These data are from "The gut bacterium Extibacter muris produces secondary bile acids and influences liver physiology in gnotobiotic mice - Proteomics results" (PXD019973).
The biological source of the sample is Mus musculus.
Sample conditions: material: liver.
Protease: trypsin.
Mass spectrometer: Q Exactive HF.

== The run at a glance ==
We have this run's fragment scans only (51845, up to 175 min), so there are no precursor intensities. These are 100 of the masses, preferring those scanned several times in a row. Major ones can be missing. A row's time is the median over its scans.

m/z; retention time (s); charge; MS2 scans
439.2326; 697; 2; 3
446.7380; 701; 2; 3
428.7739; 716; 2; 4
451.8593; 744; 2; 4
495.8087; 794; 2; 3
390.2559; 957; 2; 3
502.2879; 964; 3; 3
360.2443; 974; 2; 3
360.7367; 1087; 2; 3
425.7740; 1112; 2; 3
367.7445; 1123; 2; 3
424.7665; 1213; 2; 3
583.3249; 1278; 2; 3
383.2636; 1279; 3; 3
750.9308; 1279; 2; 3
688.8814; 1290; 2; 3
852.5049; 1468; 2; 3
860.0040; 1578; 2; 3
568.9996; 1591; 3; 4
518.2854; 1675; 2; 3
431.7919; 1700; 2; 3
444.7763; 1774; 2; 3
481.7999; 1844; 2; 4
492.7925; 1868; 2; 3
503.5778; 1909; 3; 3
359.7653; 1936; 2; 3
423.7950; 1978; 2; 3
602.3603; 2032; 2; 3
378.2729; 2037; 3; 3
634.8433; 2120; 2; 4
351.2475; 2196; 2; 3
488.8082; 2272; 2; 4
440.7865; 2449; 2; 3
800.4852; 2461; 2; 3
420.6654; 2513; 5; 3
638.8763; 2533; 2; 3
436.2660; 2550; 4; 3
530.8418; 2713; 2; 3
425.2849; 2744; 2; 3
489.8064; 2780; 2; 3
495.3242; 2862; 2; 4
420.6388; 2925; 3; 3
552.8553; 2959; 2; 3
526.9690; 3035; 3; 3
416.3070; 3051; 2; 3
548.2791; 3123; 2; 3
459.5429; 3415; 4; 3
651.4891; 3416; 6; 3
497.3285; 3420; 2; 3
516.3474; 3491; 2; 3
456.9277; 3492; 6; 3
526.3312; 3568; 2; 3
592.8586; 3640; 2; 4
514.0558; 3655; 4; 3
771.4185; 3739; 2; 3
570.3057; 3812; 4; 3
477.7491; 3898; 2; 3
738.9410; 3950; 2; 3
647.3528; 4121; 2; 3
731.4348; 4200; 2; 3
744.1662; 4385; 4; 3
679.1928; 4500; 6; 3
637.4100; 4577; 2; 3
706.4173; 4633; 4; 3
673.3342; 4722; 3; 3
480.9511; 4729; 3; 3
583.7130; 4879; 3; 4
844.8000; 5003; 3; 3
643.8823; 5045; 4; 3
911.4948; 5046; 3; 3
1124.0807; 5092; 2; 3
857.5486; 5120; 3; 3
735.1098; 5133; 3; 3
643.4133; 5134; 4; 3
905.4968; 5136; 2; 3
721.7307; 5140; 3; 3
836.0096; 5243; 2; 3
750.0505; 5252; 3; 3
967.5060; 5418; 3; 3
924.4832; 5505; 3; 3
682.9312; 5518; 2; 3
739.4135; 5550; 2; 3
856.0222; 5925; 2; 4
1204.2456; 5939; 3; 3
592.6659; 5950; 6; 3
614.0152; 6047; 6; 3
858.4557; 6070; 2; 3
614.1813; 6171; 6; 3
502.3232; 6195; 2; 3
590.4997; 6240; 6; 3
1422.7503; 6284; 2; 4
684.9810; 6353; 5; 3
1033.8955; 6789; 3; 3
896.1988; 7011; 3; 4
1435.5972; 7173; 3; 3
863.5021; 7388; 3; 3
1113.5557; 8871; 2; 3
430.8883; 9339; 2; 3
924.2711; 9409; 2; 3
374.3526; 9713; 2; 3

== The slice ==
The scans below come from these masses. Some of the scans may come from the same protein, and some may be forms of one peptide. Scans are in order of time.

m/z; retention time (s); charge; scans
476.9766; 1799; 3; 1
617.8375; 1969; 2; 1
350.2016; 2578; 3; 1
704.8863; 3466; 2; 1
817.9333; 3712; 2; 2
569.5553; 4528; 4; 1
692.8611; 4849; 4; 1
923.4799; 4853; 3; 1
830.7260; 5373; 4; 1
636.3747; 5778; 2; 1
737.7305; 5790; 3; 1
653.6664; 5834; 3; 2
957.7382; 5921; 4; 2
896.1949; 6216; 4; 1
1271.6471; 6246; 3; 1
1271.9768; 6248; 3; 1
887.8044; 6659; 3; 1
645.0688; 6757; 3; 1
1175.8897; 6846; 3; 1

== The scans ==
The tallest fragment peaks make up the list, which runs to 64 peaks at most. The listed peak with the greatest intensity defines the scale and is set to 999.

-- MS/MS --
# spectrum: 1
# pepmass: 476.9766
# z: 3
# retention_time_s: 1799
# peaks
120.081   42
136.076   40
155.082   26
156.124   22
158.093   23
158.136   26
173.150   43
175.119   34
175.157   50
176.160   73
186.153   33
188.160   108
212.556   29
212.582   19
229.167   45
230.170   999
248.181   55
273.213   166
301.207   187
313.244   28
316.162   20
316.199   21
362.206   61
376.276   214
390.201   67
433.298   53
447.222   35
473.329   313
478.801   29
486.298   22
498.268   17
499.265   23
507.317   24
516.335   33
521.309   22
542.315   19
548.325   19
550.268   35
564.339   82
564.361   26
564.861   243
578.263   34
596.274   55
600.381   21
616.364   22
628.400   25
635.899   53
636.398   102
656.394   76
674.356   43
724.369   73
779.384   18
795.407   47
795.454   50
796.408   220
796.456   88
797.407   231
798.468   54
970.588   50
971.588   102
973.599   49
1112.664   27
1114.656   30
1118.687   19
Possible sequences:
  (tmt)-APGSGK(tmt)PK(tmt) - 98%
Annotation: intact tag = 230.170 | a1 = 273.213 | b1 = 301.207 | y1 = 376.276 | y2 = 473.329 | b6++ = 478.801 | y6++ = 516.335 | b4 = 542.315 | y7++ = 564.861 | internal PGSGK(tmt) = 656.394

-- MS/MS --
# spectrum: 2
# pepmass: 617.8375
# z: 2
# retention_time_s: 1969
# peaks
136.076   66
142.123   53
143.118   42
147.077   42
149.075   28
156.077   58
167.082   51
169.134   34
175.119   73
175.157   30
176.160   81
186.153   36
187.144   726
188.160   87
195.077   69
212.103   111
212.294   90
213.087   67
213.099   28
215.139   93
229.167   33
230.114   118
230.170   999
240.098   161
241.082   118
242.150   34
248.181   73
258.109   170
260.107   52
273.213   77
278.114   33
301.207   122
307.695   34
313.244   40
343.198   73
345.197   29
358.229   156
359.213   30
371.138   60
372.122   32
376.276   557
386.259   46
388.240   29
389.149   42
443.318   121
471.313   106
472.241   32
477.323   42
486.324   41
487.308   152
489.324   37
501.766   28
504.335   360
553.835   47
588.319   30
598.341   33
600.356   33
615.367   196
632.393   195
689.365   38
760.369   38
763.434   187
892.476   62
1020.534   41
Possible sequences:
  TIQEMQQK(tmt) - 99%
Annotation: a2 = 187.144 | b2 = 215.139 | intact tag = 230.170 | b3 = 343.198 | internal QEM-H2O = 371.138 | y1 = 376.276 | internal QEM = 389.149 | b4 = 472.241 | y2-H2O = 486.324 | y2-NH3 = 487.308 | y6-H2O++ = 501.766 | y2 = 504.335 | y3-NH3 = 615.367 | y3 = 632.393 | y4 = 763.434 | y5 = 892.476 | y6 = 1020.534

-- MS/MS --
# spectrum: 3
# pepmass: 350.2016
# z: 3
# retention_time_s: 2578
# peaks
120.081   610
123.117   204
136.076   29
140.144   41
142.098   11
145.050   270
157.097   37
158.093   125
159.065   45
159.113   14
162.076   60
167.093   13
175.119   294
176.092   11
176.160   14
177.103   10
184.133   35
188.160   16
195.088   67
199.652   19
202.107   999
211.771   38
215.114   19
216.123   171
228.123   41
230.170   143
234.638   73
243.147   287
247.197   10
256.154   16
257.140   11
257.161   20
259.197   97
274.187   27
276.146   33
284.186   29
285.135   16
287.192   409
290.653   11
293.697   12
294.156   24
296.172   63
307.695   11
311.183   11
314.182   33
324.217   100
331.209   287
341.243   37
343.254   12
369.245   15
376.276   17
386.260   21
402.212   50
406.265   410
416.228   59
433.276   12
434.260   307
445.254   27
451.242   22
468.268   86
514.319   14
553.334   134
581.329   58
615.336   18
Possible sequences:
  (tmt)-GFFHGVR - 99%
Annotation: Imm-F = 120.081 | internal GV = 157.097 | y1-NH3 = 158.093 | internal HG-CO = 167.093 | y1 = 175.119 | internal HG = 195.088 | intact tag = 230.170 | y4++ = 234.638 | internal FH-CO = 257.140 | y2-NH3 = 257.161 | a1 = 259.197 | y2 = 274.187 | internal FH = 285.135 | b1 = 287.192 | internal HGV = 294.156 | y3-NH3 = 314.182 | y3 = 331.209 | a2 = 406.265 | b2 = 434.260 | y4-NH3 = 451.242 | y4 = 468.268 | a3 = 553.334 | b3 = 581.329 | y5 = 615.336

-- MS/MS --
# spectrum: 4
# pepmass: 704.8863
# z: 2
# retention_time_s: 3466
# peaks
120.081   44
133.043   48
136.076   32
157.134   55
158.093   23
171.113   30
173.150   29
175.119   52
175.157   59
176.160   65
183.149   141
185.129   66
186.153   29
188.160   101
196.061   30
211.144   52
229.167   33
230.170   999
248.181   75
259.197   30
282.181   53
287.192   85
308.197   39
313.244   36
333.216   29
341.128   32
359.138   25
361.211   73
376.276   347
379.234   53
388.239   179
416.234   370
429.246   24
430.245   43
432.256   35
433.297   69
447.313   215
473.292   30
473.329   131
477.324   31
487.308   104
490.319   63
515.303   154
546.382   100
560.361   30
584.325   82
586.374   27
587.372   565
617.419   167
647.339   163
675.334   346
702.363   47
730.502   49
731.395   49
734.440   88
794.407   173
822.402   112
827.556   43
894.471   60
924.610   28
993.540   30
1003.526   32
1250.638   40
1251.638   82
Possible sequences:
  (tmt)-GEVC(cam)FPGGK(tmt) - 99%
Annotation: Imm-F = 120.081 | Imm-C(cam) = 133.043 | intact tag = 230.170 | a1 = 259.197 | b1 = 287.192 | y1 = 376.276 | a2 = 388.239 | b2 = 416.234 | y2 = 433.297 | y3-NH3 = 473.292 | a3 = 487.308 | y3 = 490.319 | b3 = 515.303 | y4 = 587.372 | a4 = 647.339 | b4 = 675.334 | y5 = 734.440 | a5 = 794.407 | b5 = 822.402 | y6 = 894.471 | y7 = 993.540

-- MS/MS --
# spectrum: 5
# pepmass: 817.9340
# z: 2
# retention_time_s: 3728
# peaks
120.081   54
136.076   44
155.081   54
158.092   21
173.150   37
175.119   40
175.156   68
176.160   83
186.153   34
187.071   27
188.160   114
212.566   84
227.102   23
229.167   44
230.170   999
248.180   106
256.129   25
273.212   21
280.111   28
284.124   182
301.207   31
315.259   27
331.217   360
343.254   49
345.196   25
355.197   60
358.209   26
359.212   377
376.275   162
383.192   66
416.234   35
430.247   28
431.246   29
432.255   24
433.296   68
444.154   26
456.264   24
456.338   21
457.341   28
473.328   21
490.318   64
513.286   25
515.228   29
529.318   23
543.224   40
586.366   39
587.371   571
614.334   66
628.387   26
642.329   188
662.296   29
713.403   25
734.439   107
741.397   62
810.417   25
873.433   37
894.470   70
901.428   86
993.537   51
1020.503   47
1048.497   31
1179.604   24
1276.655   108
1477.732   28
Relative to scan 4, the neutral mass is about 226.10 Da heavier. The peaks in common include scan 4's y1, y2, y3, y4, y5, y6 and y7. Moved by the same mass: that scan's b1 to 513.286 (b3 here), b2 to 642.329 (b4 here), b3 to 741.397 (b5 here), b4 to 901.428 (b6 here), b5 to 1048.497 (b7 here).
Possible sequences:
  (tmt)-EPGEVC(cam)FPGGK(tmt) - 99%
Annotation: Imm-F = 120.081 | internal PG = 155.081 | internal GE = 187.071 | intact tag = 230.170 | internal PGE = 284.124 | a1 = 331.217 | b1 = 359.212 | y1 = 376.275 | internal PGEV = 383.192 | y2 = 433.296 | b2 = 456.264 | y3 = 490.318 | b3 = 513.286 | internal PGEVC(cam) = 543.224 | y4 = 587.371 | a4 = 614.334 | b4 = 642.329 | a5 = 713.403 | y5 = 734.439 | b5 = 741.397 | a6 = 873.433 | y6 = 894.470 | b6 = 901.428 | y7 = 993.537 | a7 = 1020.503 | b7 = 1048.497 | y9 = 1179.604 | y10 = 1276.655

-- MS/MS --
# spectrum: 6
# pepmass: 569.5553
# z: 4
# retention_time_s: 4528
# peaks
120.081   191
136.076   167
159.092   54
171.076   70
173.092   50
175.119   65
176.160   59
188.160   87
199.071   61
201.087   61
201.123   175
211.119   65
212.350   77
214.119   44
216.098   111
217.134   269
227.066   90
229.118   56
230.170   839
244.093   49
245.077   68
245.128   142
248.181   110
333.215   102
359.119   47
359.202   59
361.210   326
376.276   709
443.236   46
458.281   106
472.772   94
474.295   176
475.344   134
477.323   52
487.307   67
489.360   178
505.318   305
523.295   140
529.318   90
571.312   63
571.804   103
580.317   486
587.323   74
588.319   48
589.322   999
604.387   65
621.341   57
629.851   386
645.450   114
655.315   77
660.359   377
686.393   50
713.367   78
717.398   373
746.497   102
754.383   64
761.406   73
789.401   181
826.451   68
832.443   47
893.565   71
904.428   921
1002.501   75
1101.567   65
Possible sequences:
  (tmt)-MLDAEDIVNTARPDEK(tmt) - 99%
Annotation: internal TA = 173.092 | internal AE = 201.087 | internal LD-CO = 201.123 | internal VN = 214.119 | internal NT = 216.098 | internal ED-H2O = 227.066 | internal LD = 229.118 | intact tag = 230.170 | internal ED = 245.077 | a1 = 333.215 | y4++ = 359.202 | b1 = 361.210 | y1 = 376.276 | internal NTAR = 443.236 | y6++ = 472.772 | b2 = 474.295 | y2-H2O = 487.307 | y2 = 505.318 | y7++ = 523.295 | b3-H2O = 571.312 | y8-NH3++ = 571.804 | y8++ = 580.317 | b3 = 589.322 | y9-NH3++ = 621.341 | y9++ = 629.851 | b4 = 660.359 | y10++ = 686.393 | y4 = 717.398 | a5 = 761.406 | b5 = 789.401 | b6 = 904.428

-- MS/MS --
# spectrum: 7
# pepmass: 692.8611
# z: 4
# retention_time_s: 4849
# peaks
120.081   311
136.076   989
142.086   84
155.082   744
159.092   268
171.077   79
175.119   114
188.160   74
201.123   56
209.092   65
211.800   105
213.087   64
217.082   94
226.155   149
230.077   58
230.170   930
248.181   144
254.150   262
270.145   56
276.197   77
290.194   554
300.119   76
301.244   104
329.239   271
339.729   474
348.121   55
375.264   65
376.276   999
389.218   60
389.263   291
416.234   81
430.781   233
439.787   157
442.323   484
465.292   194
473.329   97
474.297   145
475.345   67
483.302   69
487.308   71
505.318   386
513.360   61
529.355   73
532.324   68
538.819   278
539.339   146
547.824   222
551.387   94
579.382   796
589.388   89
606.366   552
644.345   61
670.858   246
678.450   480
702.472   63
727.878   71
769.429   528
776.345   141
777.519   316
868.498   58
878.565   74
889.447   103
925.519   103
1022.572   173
Possible sequences:
  (tmt)-VIHVVTSEMDNYEPGVYTEK(tmt) - 99%
Annotation: Imm-Y = 136.076 | internal PG = 155.082 | internal VT = 201.123 | internal SE = 217.082 | internal DN = 230.077 | intact tag = 230.170 | internal PGV = 254.150 | b3++ = 290.194 | a1 = 301.244 | b1 = 329.239 | b4++ = 339.729 | internal SEM = 348.121 | y1 = 376.276 | b5++ = 389.263 | b6-H2O++ = 430.781 | b6++ = 439.787 | b2 = 442.323 | b7-H2O++ = 474.297 | b7++ = 483.302 | y2-H2O = 487.308 | y2 = 505.318 | b8-H2O++ = 538.819 | b8++ = 547.824 | a3 = 551.387 | b3 = 579.382 | y3 = 606.366 | b10++ = 670.858 | b4 = 678.450 | b11++ = 727.878 | y4 = 769.429 | b5 = 777.519 | y5 = 868.498 | b6 = 878.565 | y6 = 925.519 | y7 = 1022.572

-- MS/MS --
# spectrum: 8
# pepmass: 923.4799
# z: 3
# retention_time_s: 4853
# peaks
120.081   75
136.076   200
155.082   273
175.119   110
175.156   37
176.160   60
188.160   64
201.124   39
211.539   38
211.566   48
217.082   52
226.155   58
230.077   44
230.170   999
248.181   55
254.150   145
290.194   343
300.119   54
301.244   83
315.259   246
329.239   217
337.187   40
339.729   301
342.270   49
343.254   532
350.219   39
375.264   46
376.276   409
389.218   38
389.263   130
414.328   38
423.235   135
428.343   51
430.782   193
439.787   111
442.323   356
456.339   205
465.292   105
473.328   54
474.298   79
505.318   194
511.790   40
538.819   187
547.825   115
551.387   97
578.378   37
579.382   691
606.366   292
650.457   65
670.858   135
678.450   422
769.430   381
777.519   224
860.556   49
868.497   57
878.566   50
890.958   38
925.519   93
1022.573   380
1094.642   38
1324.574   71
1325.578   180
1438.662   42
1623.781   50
The same neutral mass as scan 7, in a different charge state and at about the same time. Recurring here: scan 7's b10++, y1, y2, y3, y4, y5, y6 and y7.
Possible sequences:
  (tmt)-VIHVVTSEMDNYEPGVYTEK(tmt) - 99%
Annotation: Imm-Y = 136.076 | internal PG = 155.082 | internal VT = 201.124 | internal SE = 217.082 | internal DN = 230.077 | intact tag = 230.170 | internal PGV = 254.150 | b3++ = 290.194 | a1 = 301.244 | b1 = 329.239 | b4++ = 339.729 | internal IHV = 350.219 | y1 = 376.276 | b5++ = 389.263 | a2 = 414.328 | b6-H2O++ = 430.782 | b6++ = 439.787 | b2 = 442.323 | b7-H2O++ = 474.298 | y2 = 505.318 | y7++ = 511.790 | b8-H2O++ = 538.819 | b8++ = 547.825 | a3 = 551.387 | b3 = 579.382 | y3 = 606.366 | a4 = 650.457 | b10++ = 670.858 | b4 = 678.450 | y4 = 769.430 | b5 = 777.519 | b6-H2O = 860.556 | y5 = 868.497 | b6 = 878.566 | y6 = 925.519 | y7 = 1022.573 | b8 = 1094.642

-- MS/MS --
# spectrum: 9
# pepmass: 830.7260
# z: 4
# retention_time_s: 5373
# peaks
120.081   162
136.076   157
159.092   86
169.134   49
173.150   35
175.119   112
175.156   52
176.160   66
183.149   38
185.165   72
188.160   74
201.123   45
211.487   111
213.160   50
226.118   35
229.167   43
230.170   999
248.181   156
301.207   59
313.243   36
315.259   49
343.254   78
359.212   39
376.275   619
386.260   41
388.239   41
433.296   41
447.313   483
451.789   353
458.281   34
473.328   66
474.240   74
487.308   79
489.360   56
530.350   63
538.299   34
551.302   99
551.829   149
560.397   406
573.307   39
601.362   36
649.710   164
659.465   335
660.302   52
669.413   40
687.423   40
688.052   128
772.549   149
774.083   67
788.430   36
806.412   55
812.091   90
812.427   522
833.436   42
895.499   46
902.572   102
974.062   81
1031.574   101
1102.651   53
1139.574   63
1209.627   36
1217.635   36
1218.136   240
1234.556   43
Possible sequences:
  (tmt)-SK(tmt)LDAEVSK(tmt)WDDSGNDIIVLAK(tmt) - 99%
Annotation: Imm-W = 159.092 | internal IV-CO = 185.165 | internal IV = 213.160 | intact tag = 230.170 | y1 = 376.275 | y2 = 447.313 | b4++ = 451.789 | b5++ = 487.308 | b6++ = 551.829 | y3 = 560.397 | b7++ = 601.362 | b11+++ = 649.710 | y4 = 659.465 | b12+++ = 688.052 | y5 = 772.549 | b15+++ = 774.083 | b16+++ = 812.427 | b4 = 902.572 | b11++ = 974.062 | b12++ = 1031.574 | b6 = 1102.651 | b16-NH3++ = 1209.627 | b16++ = 1218.136

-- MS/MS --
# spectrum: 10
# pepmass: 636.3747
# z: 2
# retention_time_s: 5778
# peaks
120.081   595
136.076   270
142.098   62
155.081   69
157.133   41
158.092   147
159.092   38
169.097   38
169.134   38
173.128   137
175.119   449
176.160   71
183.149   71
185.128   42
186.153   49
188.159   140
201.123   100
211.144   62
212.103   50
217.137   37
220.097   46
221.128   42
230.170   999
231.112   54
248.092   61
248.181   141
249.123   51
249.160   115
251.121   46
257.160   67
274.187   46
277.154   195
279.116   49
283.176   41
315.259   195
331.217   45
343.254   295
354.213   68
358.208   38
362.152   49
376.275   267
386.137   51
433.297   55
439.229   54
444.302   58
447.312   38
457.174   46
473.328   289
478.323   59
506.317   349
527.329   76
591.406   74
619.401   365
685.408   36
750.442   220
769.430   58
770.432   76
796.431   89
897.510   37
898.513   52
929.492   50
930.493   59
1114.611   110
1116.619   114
Possible sequences:
  (tmt)-LYLMFTVR - 99%
Annotation: Imm-F = 120.081 | Imm-Y = 136.076 | y1-NH3 = 158.092 | internal TV-CO = 173.128 | y1 = 175.119 | internal TV = 201.123 | internal FT-CO = 221.128 | intact tag = 230.170 | internal FT-H2O = 231.112 | internal FT = 249.123 | internal YL-CO = 249.160 | internal MF-CO = 251.121 | y2-NH3 = 257.160 | y2 = 274.187 | internal YL = 277.154 | internal MF = 279.116 | a1 = 315.259 | b1 = 343.254 | y3-NH3 = 358.208 | a2 = 478.323 | b2 = 506.317 | a3 = 591.406 | b3 = 619.401 | b4 = 750.442 | b5 = 897.510 | y7 = 929.492 | y7 isotope = 930.493

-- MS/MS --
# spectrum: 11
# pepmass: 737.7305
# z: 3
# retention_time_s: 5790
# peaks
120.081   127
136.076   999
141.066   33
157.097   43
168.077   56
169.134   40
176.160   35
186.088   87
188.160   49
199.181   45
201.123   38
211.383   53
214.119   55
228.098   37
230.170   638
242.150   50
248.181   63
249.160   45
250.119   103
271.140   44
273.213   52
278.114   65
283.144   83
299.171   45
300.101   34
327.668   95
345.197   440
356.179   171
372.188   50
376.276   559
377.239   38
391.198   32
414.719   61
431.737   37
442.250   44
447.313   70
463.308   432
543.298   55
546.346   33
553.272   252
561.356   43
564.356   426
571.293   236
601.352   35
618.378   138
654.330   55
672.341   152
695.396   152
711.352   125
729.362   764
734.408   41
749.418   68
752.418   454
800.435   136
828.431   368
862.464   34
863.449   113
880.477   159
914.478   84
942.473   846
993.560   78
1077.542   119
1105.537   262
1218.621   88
Possible sequences:
  (tmt)-DPETGVNYLIQGMTSK(tmt) - 99%
Annotation: Imm-Y = 136.076 | internal GV = 157.097 | internal QG = 186.088 | internal VN = 214.119 | intact tag = 230.170 | internal IQ = 242.150 | internal NY-CO = 250.119 | internal GVN = 271.140 | internal NY = 278.114 | internal IQG = 299.171 | b1 = 345.197 | internal TGVN = 372.188 | y1 = 376.276 | internal NYL = 391.198 | y6-H2O++ = 431.737 | b2 = 442.250 | y2 = 463.308 | a3 = 543.298 | y3-H2O = 546.346 | y3 = 564.356 | b3 = 571.293 | b4-H2O = 654.330 | b4 = 672.341 | y4 = 695.396 | b5-H2O = 711.352 | b5 = 729.362 | y5-H2O = 734.408 | y5 = 752.418 | a6 = 800.435 | b6 = 828.431 | y6-H2O = 862.464 | y6-NH3 = 863.449 | y6 = 880.477 | a7 = 914.478 | b7 = 942.473 | y7 = 993.560 | a8 = 1077.542 | b8 = 1105.537 | b9 = 1218.621

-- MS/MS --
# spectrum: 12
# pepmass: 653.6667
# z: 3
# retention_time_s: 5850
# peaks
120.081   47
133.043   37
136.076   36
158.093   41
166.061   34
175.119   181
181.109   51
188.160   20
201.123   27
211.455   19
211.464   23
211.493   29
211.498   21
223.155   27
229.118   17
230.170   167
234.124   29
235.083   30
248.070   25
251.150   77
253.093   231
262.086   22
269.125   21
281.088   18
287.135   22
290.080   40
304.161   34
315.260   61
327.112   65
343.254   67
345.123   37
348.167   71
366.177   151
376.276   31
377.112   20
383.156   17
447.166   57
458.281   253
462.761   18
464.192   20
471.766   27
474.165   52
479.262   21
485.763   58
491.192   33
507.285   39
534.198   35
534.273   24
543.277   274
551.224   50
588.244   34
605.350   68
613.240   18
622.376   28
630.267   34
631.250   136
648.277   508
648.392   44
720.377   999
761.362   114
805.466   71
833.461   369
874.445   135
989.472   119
Possible sequences:
  (tmt)-IDFDLHDLIPSC(cam)ER - 99%
Annotation: Imm-F = 120.081 | Imm-C(cam) = 133.043 | y1-NH3 = 158.093 | y1 = 175.119 | internal DL-CO = 201.123 | internal LH-CO = 223.155 | internal DL = 229.118 | intact tag = 230.170 | internal SC(cam) = 248.070 | internal LH = 251.150 | internal HD = 253.093 | internal C(cam)E-CO = 262.086 | y2-NH3 = 287.135 | internal C(cam)E = 290.080 | y2 = 304.161 | a1 = 315.260 | internal PSC(cam)-H2O = 327.112 | b1 = 343.254 | internal PSC(cam) = 345.123 | internal DLH = 366.177 | internal SC(cam)E = 377.112 | y3-NH3 = 447.166 | b2 = 458.281 | y3 = 464.192 | internal PSC(cam)E = 474.165 | internal LHDL = 479.262 | b6++ = 485.763 | y4-NH3 = 534.198 | b7-H2O++ = 534.273 | b7++ = 543.277 | y4 = 551.224 | b3 = 605.350 | y5-H2O = 630.267 | y5-NH3 = 631.250 | y5 = 648.277 | b4 = 720.377 | y6 = 761.362 | a5 = 805.466 | b5 = 833.461 | y7 = 874.445 | y8 = 989.472

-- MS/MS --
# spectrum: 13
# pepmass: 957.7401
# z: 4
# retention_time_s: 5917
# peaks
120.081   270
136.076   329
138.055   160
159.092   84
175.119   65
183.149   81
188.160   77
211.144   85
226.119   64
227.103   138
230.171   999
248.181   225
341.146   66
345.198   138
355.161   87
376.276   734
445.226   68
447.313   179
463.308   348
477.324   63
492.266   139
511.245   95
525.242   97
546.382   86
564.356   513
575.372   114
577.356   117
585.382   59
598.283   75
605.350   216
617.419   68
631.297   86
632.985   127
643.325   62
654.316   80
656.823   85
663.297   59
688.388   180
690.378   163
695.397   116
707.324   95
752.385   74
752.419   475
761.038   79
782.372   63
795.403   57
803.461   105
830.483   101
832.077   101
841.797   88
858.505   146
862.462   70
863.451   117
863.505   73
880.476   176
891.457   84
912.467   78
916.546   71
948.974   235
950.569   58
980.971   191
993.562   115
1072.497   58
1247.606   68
Possible sequences:
  (tmt)-DFIM(ox)HC(cam)FEYK(tmt)DPETGVNYLIQGMTSK(tmt) with an M+1 precursor - 85%
Annotation: Imm-F = 120.081 | Imm-Y = 136.076 | internal PE = 227.103 | intact tag = 230.171 | b1 = 345.198 | y1 = 376.276 | b5++ = 445.226 | y2 = 463.308 | b2 = 492.266 | b6++ = 525.242 | y3 = 564.356 | a3 = 577.356 | internal PETGVN = 598.283 | b3 = 605.350 | b11+++ = 654.316 | b8++ = 663.297 | b4-CH4SO = 688.388 | y4 = 695.397 | b4 = 752.385 | y5 = 752.419 | b15+++ = 782.372 | y6-H2O = 862.462 | y6-NH3 = 863.451 | y6 = 880.476 | b11++ = 980.971 | y7 = 993.562

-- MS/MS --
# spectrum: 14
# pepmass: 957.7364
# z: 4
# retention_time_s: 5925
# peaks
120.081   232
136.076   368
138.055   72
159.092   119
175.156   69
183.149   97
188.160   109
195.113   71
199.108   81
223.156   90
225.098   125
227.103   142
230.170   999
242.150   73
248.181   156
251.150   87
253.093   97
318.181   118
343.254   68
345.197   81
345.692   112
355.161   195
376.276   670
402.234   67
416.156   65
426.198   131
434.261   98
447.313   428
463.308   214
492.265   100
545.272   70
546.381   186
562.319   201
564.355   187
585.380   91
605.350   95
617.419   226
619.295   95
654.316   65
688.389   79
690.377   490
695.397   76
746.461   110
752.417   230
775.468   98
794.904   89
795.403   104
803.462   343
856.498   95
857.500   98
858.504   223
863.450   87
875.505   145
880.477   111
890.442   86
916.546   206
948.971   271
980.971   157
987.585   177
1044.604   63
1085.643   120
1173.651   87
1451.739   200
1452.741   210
Possible sequences:
  (tmt)-DFIM(ox)HC(cam)FEYK(tmt)DPETGVNYLIQGMTSK(tmt) with an M+1 precursor - 85%
Annotation: Imm-F = 120.081 | Imm-Y = 136.076 | intact tag = 230.170 | b1 = 345.197 | y1 = 376.276 | y2 = 463.308 | b2 = 492.265 | y3 = 564.355 | b3 = 605.350 | b11+++ = 654.316 | b4-CH4SO = 688.389 | y4 = 695.397 | y5 = 752.417 | y6-NH3 = 863.450 | y6 = 880.477 | b11++ = 980.971

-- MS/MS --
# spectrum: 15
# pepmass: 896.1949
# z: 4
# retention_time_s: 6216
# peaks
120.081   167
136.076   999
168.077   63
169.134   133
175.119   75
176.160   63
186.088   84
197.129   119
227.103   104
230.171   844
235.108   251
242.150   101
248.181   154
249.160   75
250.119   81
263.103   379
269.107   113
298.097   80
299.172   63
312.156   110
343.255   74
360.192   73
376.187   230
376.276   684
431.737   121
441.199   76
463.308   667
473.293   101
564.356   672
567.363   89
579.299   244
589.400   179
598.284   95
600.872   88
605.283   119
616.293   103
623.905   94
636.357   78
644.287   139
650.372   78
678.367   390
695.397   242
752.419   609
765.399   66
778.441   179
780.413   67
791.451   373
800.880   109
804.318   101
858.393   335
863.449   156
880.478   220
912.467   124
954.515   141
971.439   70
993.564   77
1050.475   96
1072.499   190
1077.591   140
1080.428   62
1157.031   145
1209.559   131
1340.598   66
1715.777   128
Relative to scan 11, the neutral mass is about 1370.58 Da heavier. The peaks in common include scan 11's y1, y2, y3, y4, y5, y6 and y7. Shifted by that mass: scan 11's b1 to 1715.777 (b11 here).
Possible sequences:
  DFIMHC(cam)FEYK(tmt)DPETGVNYLIQGMTSK(tmt) - 99%
Annotation: Imm-F = 120.081 | Imm-Y = 136.076 | internal QG = 186.088 | internal PE = 227.103 | intact tag = 230.171 | a2 = 235.108 | internal IQ = 242.150 | b2 = 263.103 | internal MH = 269.107 | internal HC(cam) = 298.097 | internal IQG = 299.172 | b3 = 376.187 | y1 = 376.276 | y6-H2O++ = 431.737 | y2 = 463.308 | internal K(tmt)D = 473.293 | y3 = 564.356 | internal PETGVN = 598.284 | a5 = 616.293 | internal YK(tmt)D = 636.357 | b5 = 644.287 | internal EYK(tmt) = 650.372 | y4-NH3 = 678.367 | y4 = 695.397 | y5 = 752.419 | internal EYK(tmt)D = 765.399 | b10++ = 800.880 | b6 = 804.318 | b11++ = 858.393 | y6-NH3 = 863.449 | y6 = 880.478 | b13++ = 971.439 | y7 = 993.564 | b15++ = 1050.475 | b8 = 1080.428 | b17++ = 1157.031 | b11 = 1715.777

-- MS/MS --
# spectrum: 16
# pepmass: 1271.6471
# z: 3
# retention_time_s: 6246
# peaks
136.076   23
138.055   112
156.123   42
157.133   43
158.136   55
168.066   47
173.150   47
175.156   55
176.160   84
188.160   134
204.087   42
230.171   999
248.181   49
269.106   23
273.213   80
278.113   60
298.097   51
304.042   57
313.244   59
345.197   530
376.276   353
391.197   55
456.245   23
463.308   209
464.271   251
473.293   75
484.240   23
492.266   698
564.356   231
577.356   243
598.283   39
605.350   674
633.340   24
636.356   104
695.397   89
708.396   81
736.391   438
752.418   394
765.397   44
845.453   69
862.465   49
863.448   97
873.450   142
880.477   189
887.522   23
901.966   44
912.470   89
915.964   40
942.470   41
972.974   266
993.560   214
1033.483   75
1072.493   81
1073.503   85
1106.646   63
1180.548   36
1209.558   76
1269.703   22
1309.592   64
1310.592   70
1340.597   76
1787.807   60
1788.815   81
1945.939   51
Possible sequences:
  (tmt)-DFIMHC(cam)FEYK(tmt)DPETGVNYLIQGMTSK(tmt) with an M+2 precursor - 95%
Annotation: Imm-Y = 136.076 | intact tag = 230.171 | internal MH = 269.106 | internal NY = 278.113 | internal HC(cam) = 298.097 | b1 = 345.197 | y1 = 376.276 | internal NYL = 391.197 | y2 = 463.308 | a2 = 464.271 | internal K(tmt)D = 473.293 | internal PETGV = 484.240 | b2 = 492.266 | y3 = 564.356 | a3 = 577.356 | internal PETGVN = 598.283 | b3 = 605.350 | internal YK(tmt)D = 636.356 | y4 = 695.397 | a4 = 708.396 | b4 = 736.391 | y5 = 752.418 | internal EYK(tmt)D = 765.397 | a5 = 845.453 | y6-H2O = 862.465 | y6-NH3 = 863.448 | b5 = 873.450 | y6 = 880.477 | b11++ = 972.974 | y7 = 993.560 | b6 = 1033.483 | y8 = 1106.646 | b7 = 1180.548 | y9 = 1269.703 | b8 = 1309.592 | b8 isotope = 1310.592

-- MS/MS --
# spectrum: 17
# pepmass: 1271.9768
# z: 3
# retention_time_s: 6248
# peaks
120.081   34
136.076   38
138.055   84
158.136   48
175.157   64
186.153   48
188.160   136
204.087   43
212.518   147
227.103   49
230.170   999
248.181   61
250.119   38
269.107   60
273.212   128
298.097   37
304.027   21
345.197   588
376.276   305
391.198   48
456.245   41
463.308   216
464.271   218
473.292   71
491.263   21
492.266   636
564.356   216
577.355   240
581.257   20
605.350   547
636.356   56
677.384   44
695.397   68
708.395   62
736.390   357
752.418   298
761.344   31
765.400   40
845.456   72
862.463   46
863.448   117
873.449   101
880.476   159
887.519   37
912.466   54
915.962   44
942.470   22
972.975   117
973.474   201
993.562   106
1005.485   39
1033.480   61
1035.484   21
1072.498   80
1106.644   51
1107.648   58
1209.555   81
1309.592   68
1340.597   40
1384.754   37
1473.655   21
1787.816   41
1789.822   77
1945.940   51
Possible sequences:
  (tmt)-DFIMHC(cam)FEYK(tmt)DPETGVNYLIQGMTSK(tmt) with an M+3 precursor - 55%
  (tmt)-DFIMHC(cam)FEYK(tmt)DPETGVN(deam)YLIQGMTSK(tmt) with an M+2 precursor - 40%
The 1 Da shift has two readings: isotope or deamidation.
Annotation (top candidate): Imm-F = 120.081 | Imm-Y = 136.076 | internal PE = 227.103 | intact tag = 230.170 | internal MH = 269.107 | internal HC(cam) = 298.097 | b1 = 345.197 | y1 = 376.276 | internal NYL = 391.198 | y2 = 463.308 | a2 = 464.271 | internal K(tmt)D = 473.292 | b2 = 492.266 | y3 = 564.356 | a3 = 577.355 | b3 = 605.350 | internal YK(tmt)D = 636.356 | y4-H2O = 677.384 | y4 = 695.397 | a4 = 708.395 | b4 = 736.390 | y5 = 752.418 | internal EYK(tmt)D = 765.400 | a5 = 845.456 | y6-H2O = 862.463 | y6-NH3 = 863.448 | b5 = 873.449 | y6 = 880.476 | b11++ = 972.975 | b11++ isotope = 973.474 | y7 = 993.562 | a6 = 1005.485 | b6 = 1033.480 | y8 = 1106.644 | y8 isotope = 1107.648 | b8 = 1309.592

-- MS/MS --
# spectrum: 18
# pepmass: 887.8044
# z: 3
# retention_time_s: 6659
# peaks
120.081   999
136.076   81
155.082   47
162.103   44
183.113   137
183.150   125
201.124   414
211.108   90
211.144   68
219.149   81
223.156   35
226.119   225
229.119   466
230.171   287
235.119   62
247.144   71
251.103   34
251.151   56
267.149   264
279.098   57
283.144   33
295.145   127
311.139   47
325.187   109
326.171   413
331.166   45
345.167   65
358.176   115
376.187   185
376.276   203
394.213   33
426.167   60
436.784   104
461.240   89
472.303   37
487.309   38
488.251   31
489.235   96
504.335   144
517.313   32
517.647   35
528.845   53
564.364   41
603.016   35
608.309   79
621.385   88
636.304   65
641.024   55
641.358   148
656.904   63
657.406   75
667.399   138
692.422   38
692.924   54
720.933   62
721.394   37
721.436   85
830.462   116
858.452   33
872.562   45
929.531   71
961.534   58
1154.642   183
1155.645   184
Possible sequences:
  EVFFVPLDYFLHPQVYYQK(tmt) - 90%
Annotation: Imm-F = 120.081 | Imm-Y = 136.076 | internal PL-CO = 183.150 | a2 = 201.124 | b2-H2O = 211.108 | internal PL = 211.144 | internal VF-CO = 219.149 | internal LH-CO = 223.156 | internal PQ = 226.119 | b2 = 229.119 | intact tag = 230.171 | internal HP = 235.119 | internal VF = 247.144 | internal DY-CO = 251.103 | internal LH = 251.151 | internal FF-CO = 267.149 | internal DY = 279.098 | internal YF-CO = 283.144 | internal FF = 295.145 | internal YF = 311.139 | internal PQV = 325.187 | internal PLD = 326.171 | b3-H2O = 358.176 | b3 = 376.187 | y1 = 376.276 | internal VFF = 394.213 | internal DYF = 426.167 | y2-NH3 = 487.309 | internal PQVY = 488.251 | internal PLDY = 489.235 | y2 = 504.335 | internal PLDYF = 636.304 | y3 = 667.399 | y4 = 830.462 | y5 = 929.531 | y7 = 1154.642 | y7 isotope = 1155.645

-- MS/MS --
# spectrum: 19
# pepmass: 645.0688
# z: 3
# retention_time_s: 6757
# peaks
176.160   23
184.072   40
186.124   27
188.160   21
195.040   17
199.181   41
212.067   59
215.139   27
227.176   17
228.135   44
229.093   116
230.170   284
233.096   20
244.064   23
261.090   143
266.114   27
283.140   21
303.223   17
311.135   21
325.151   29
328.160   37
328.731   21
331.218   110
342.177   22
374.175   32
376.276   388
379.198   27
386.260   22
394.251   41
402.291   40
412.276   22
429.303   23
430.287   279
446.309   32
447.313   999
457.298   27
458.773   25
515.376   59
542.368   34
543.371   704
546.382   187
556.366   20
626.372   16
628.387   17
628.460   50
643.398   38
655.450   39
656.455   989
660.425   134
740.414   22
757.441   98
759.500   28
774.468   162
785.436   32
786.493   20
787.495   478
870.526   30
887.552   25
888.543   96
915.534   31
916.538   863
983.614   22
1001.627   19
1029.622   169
Possible sequences: unidentified

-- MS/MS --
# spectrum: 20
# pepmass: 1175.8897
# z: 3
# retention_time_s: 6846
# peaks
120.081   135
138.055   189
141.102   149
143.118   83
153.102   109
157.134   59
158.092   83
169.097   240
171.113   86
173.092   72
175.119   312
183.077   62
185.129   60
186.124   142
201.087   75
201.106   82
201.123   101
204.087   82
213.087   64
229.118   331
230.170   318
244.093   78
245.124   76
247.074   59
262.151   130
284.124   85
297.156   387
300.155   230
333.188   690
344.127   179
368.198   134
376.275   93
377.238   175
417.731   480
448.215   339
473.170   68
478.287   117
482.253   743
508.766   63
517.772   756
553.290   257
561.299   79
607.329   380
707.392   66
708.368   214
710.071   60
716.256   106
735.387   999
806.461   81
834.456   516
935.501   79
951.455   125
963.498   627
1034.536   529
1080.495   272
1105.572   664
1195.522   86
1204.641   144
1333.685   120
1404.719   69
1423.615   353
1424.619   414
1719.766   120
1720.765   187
Possible sequences:
  (tmt)-FTEQVEAAVEALSSDPAQPMDENEFIDASR - 99%
Annotation: Imm-F = 120.081 | internal PA-CO = 141.102 | internal AV-CO = 143.118 | internal AL-CO = 157.134 | y1-NH3 = 158.092 | internal PA = 169.097 | internal AV = 171.113 | internal EA-CO = 173.092 | y1 = 175.119 | internal EA-H2O = 183.077 | internal AL = 185.129 | internal EA = 201.087 | internal LS = 201.123 | internal DP = 213.087 | internal VE = 229.118 | intact tag = 230.170 | internal EN = 244.093 | y2-NH3 = 245.124 | internal MD = 247.074 | y2 = 262.151 | internal DPA = 284.124 | internal PAQ = 297.156 | internal VEA = 300.155 | y3 = 333.188 | internal PMD = 344.127 | b1 = 377.238 | y4 = 448.215 | internal PMDE = 473.170 | b2 = 478.287 | y5 = 561.299 | b3 = 607.329 | a4 = 707.392 | y6 = 708.368 | internal PMDENE = 716.256 | b4 = 735.387 | a5 = 806.461 | b5 = 834.456 | a6 = 935.501 | y8 = 951.455 | b6 = 963.498 | b7 = 1034.536 | y9 = 1080.495 | b8 = 1105.572 | y10 = 1195.522 | b9 = 1204.641 | b10 = 1333.685 | b11 = 1404.719 | y12 = 1423.615 | y12 isotope = 1424.619 | y15 = 1719.766 | y15 isotope = 1720.765

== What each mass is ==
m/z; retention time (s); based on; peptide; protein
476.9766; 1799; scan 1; (tmt)-APGSGK(tmt)PK(tmt); Slc25a1
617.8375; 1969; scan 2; TIQEMQQK(tmt); Actn4
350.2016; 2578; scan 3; (tmt)-GFFHGVR; Slc25a1
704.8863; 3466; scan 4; (tmt)-GEVC(cam)FPGGK(tmt); Nudt7
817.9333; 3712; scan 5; (tmt)-EPGEVC(cam)FPGGK(tmt); Nudt7
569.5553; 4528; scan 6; (tmt)-MLDAEDIVNTARPDEK(tmt); Actn4
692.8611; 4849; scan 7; (tmt)-VIHVVTSEMDNYEPGVYTEK(tmt); Ctnna1
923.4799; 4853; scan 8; (tmt)-VIHVVTSEMDNYEPGVYTEK(tmt); Ctnna1
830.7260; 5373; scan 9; (tmt)-SK(tmt)LDAEVSK(tmt)WDDSGNDIIVLAK(tmt); Ctnna1
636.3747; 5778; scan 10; (tmt)-LYLMFTVR; Nudt7
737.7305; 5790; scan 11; (tmt)-DPETGVNYLIQGMTSK(tmt); Nudt7
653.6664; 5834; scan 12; (tmt)-IDFDLHDLIPSC(cam)ER; Nudt7
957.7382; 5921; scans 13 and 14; (tmt)-DFIM(ox)HC(cam)FEYK(tmt)DPETGVNYLIQGMTSK(tmt) with an M+1 precursor; Nudt7
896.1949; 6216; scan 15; DFIMHC(cam)FEYK(tmt)DPETGVNYLIQGMTSK(tmt); Nudt7
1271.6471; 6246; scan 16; (tmt)-DFIMHC(cam)FEYK(tmt)DPETGVNYLIQGMTSK(tmt) with an M+2 precursor; Nudt7
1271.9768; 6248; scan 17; (tmt)-DFIMHC(cam)FEYK(tmt)DPETGVNYLIQGMTSK(tmt) with an M+3 precursor (uncertain); Nudt7
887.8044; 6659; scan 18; EVFFVPLDYFLHPQVYYQK(tmt); Nudt7
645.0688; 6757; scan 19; no label; -
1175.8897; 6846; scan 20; (tmt)-FTEQVEAAVEALSSDPAQPMDENEFIDASR; Ctnna1

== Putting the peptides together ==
- Scans 1 and 3: 2 peptides of Tricarboxylate transport protein, mitochondrial (Slc25a1, Q8JZU2). These scans cover residues 14-21 and 163-169 of its 311 residues.
- Scans 2 and 6: 2 peptides of Alpha-actinin-4 (Actn4, P57780). These scans cover residues 241-256 and 325-332 of its 912 residues.
- Scans 4, 5, 10, 11, 12, 13, 14, 15, 16, 17 and 18: 7 peptides of Peroxisomal coenzyme A diphosphatase NUDT7 (Nudt7, Q99P30). These scans cover residues 53-60, 67-77, 143-161, 169-194 and 212-225 of its 236 residues.
- Scans 7, 8, 9 and 20: 3 peptides of Catenin alpha-1 (Ctnna1, P26231). These scans cover residues 552-571, 587-616 and 696-717 of its 906 residues.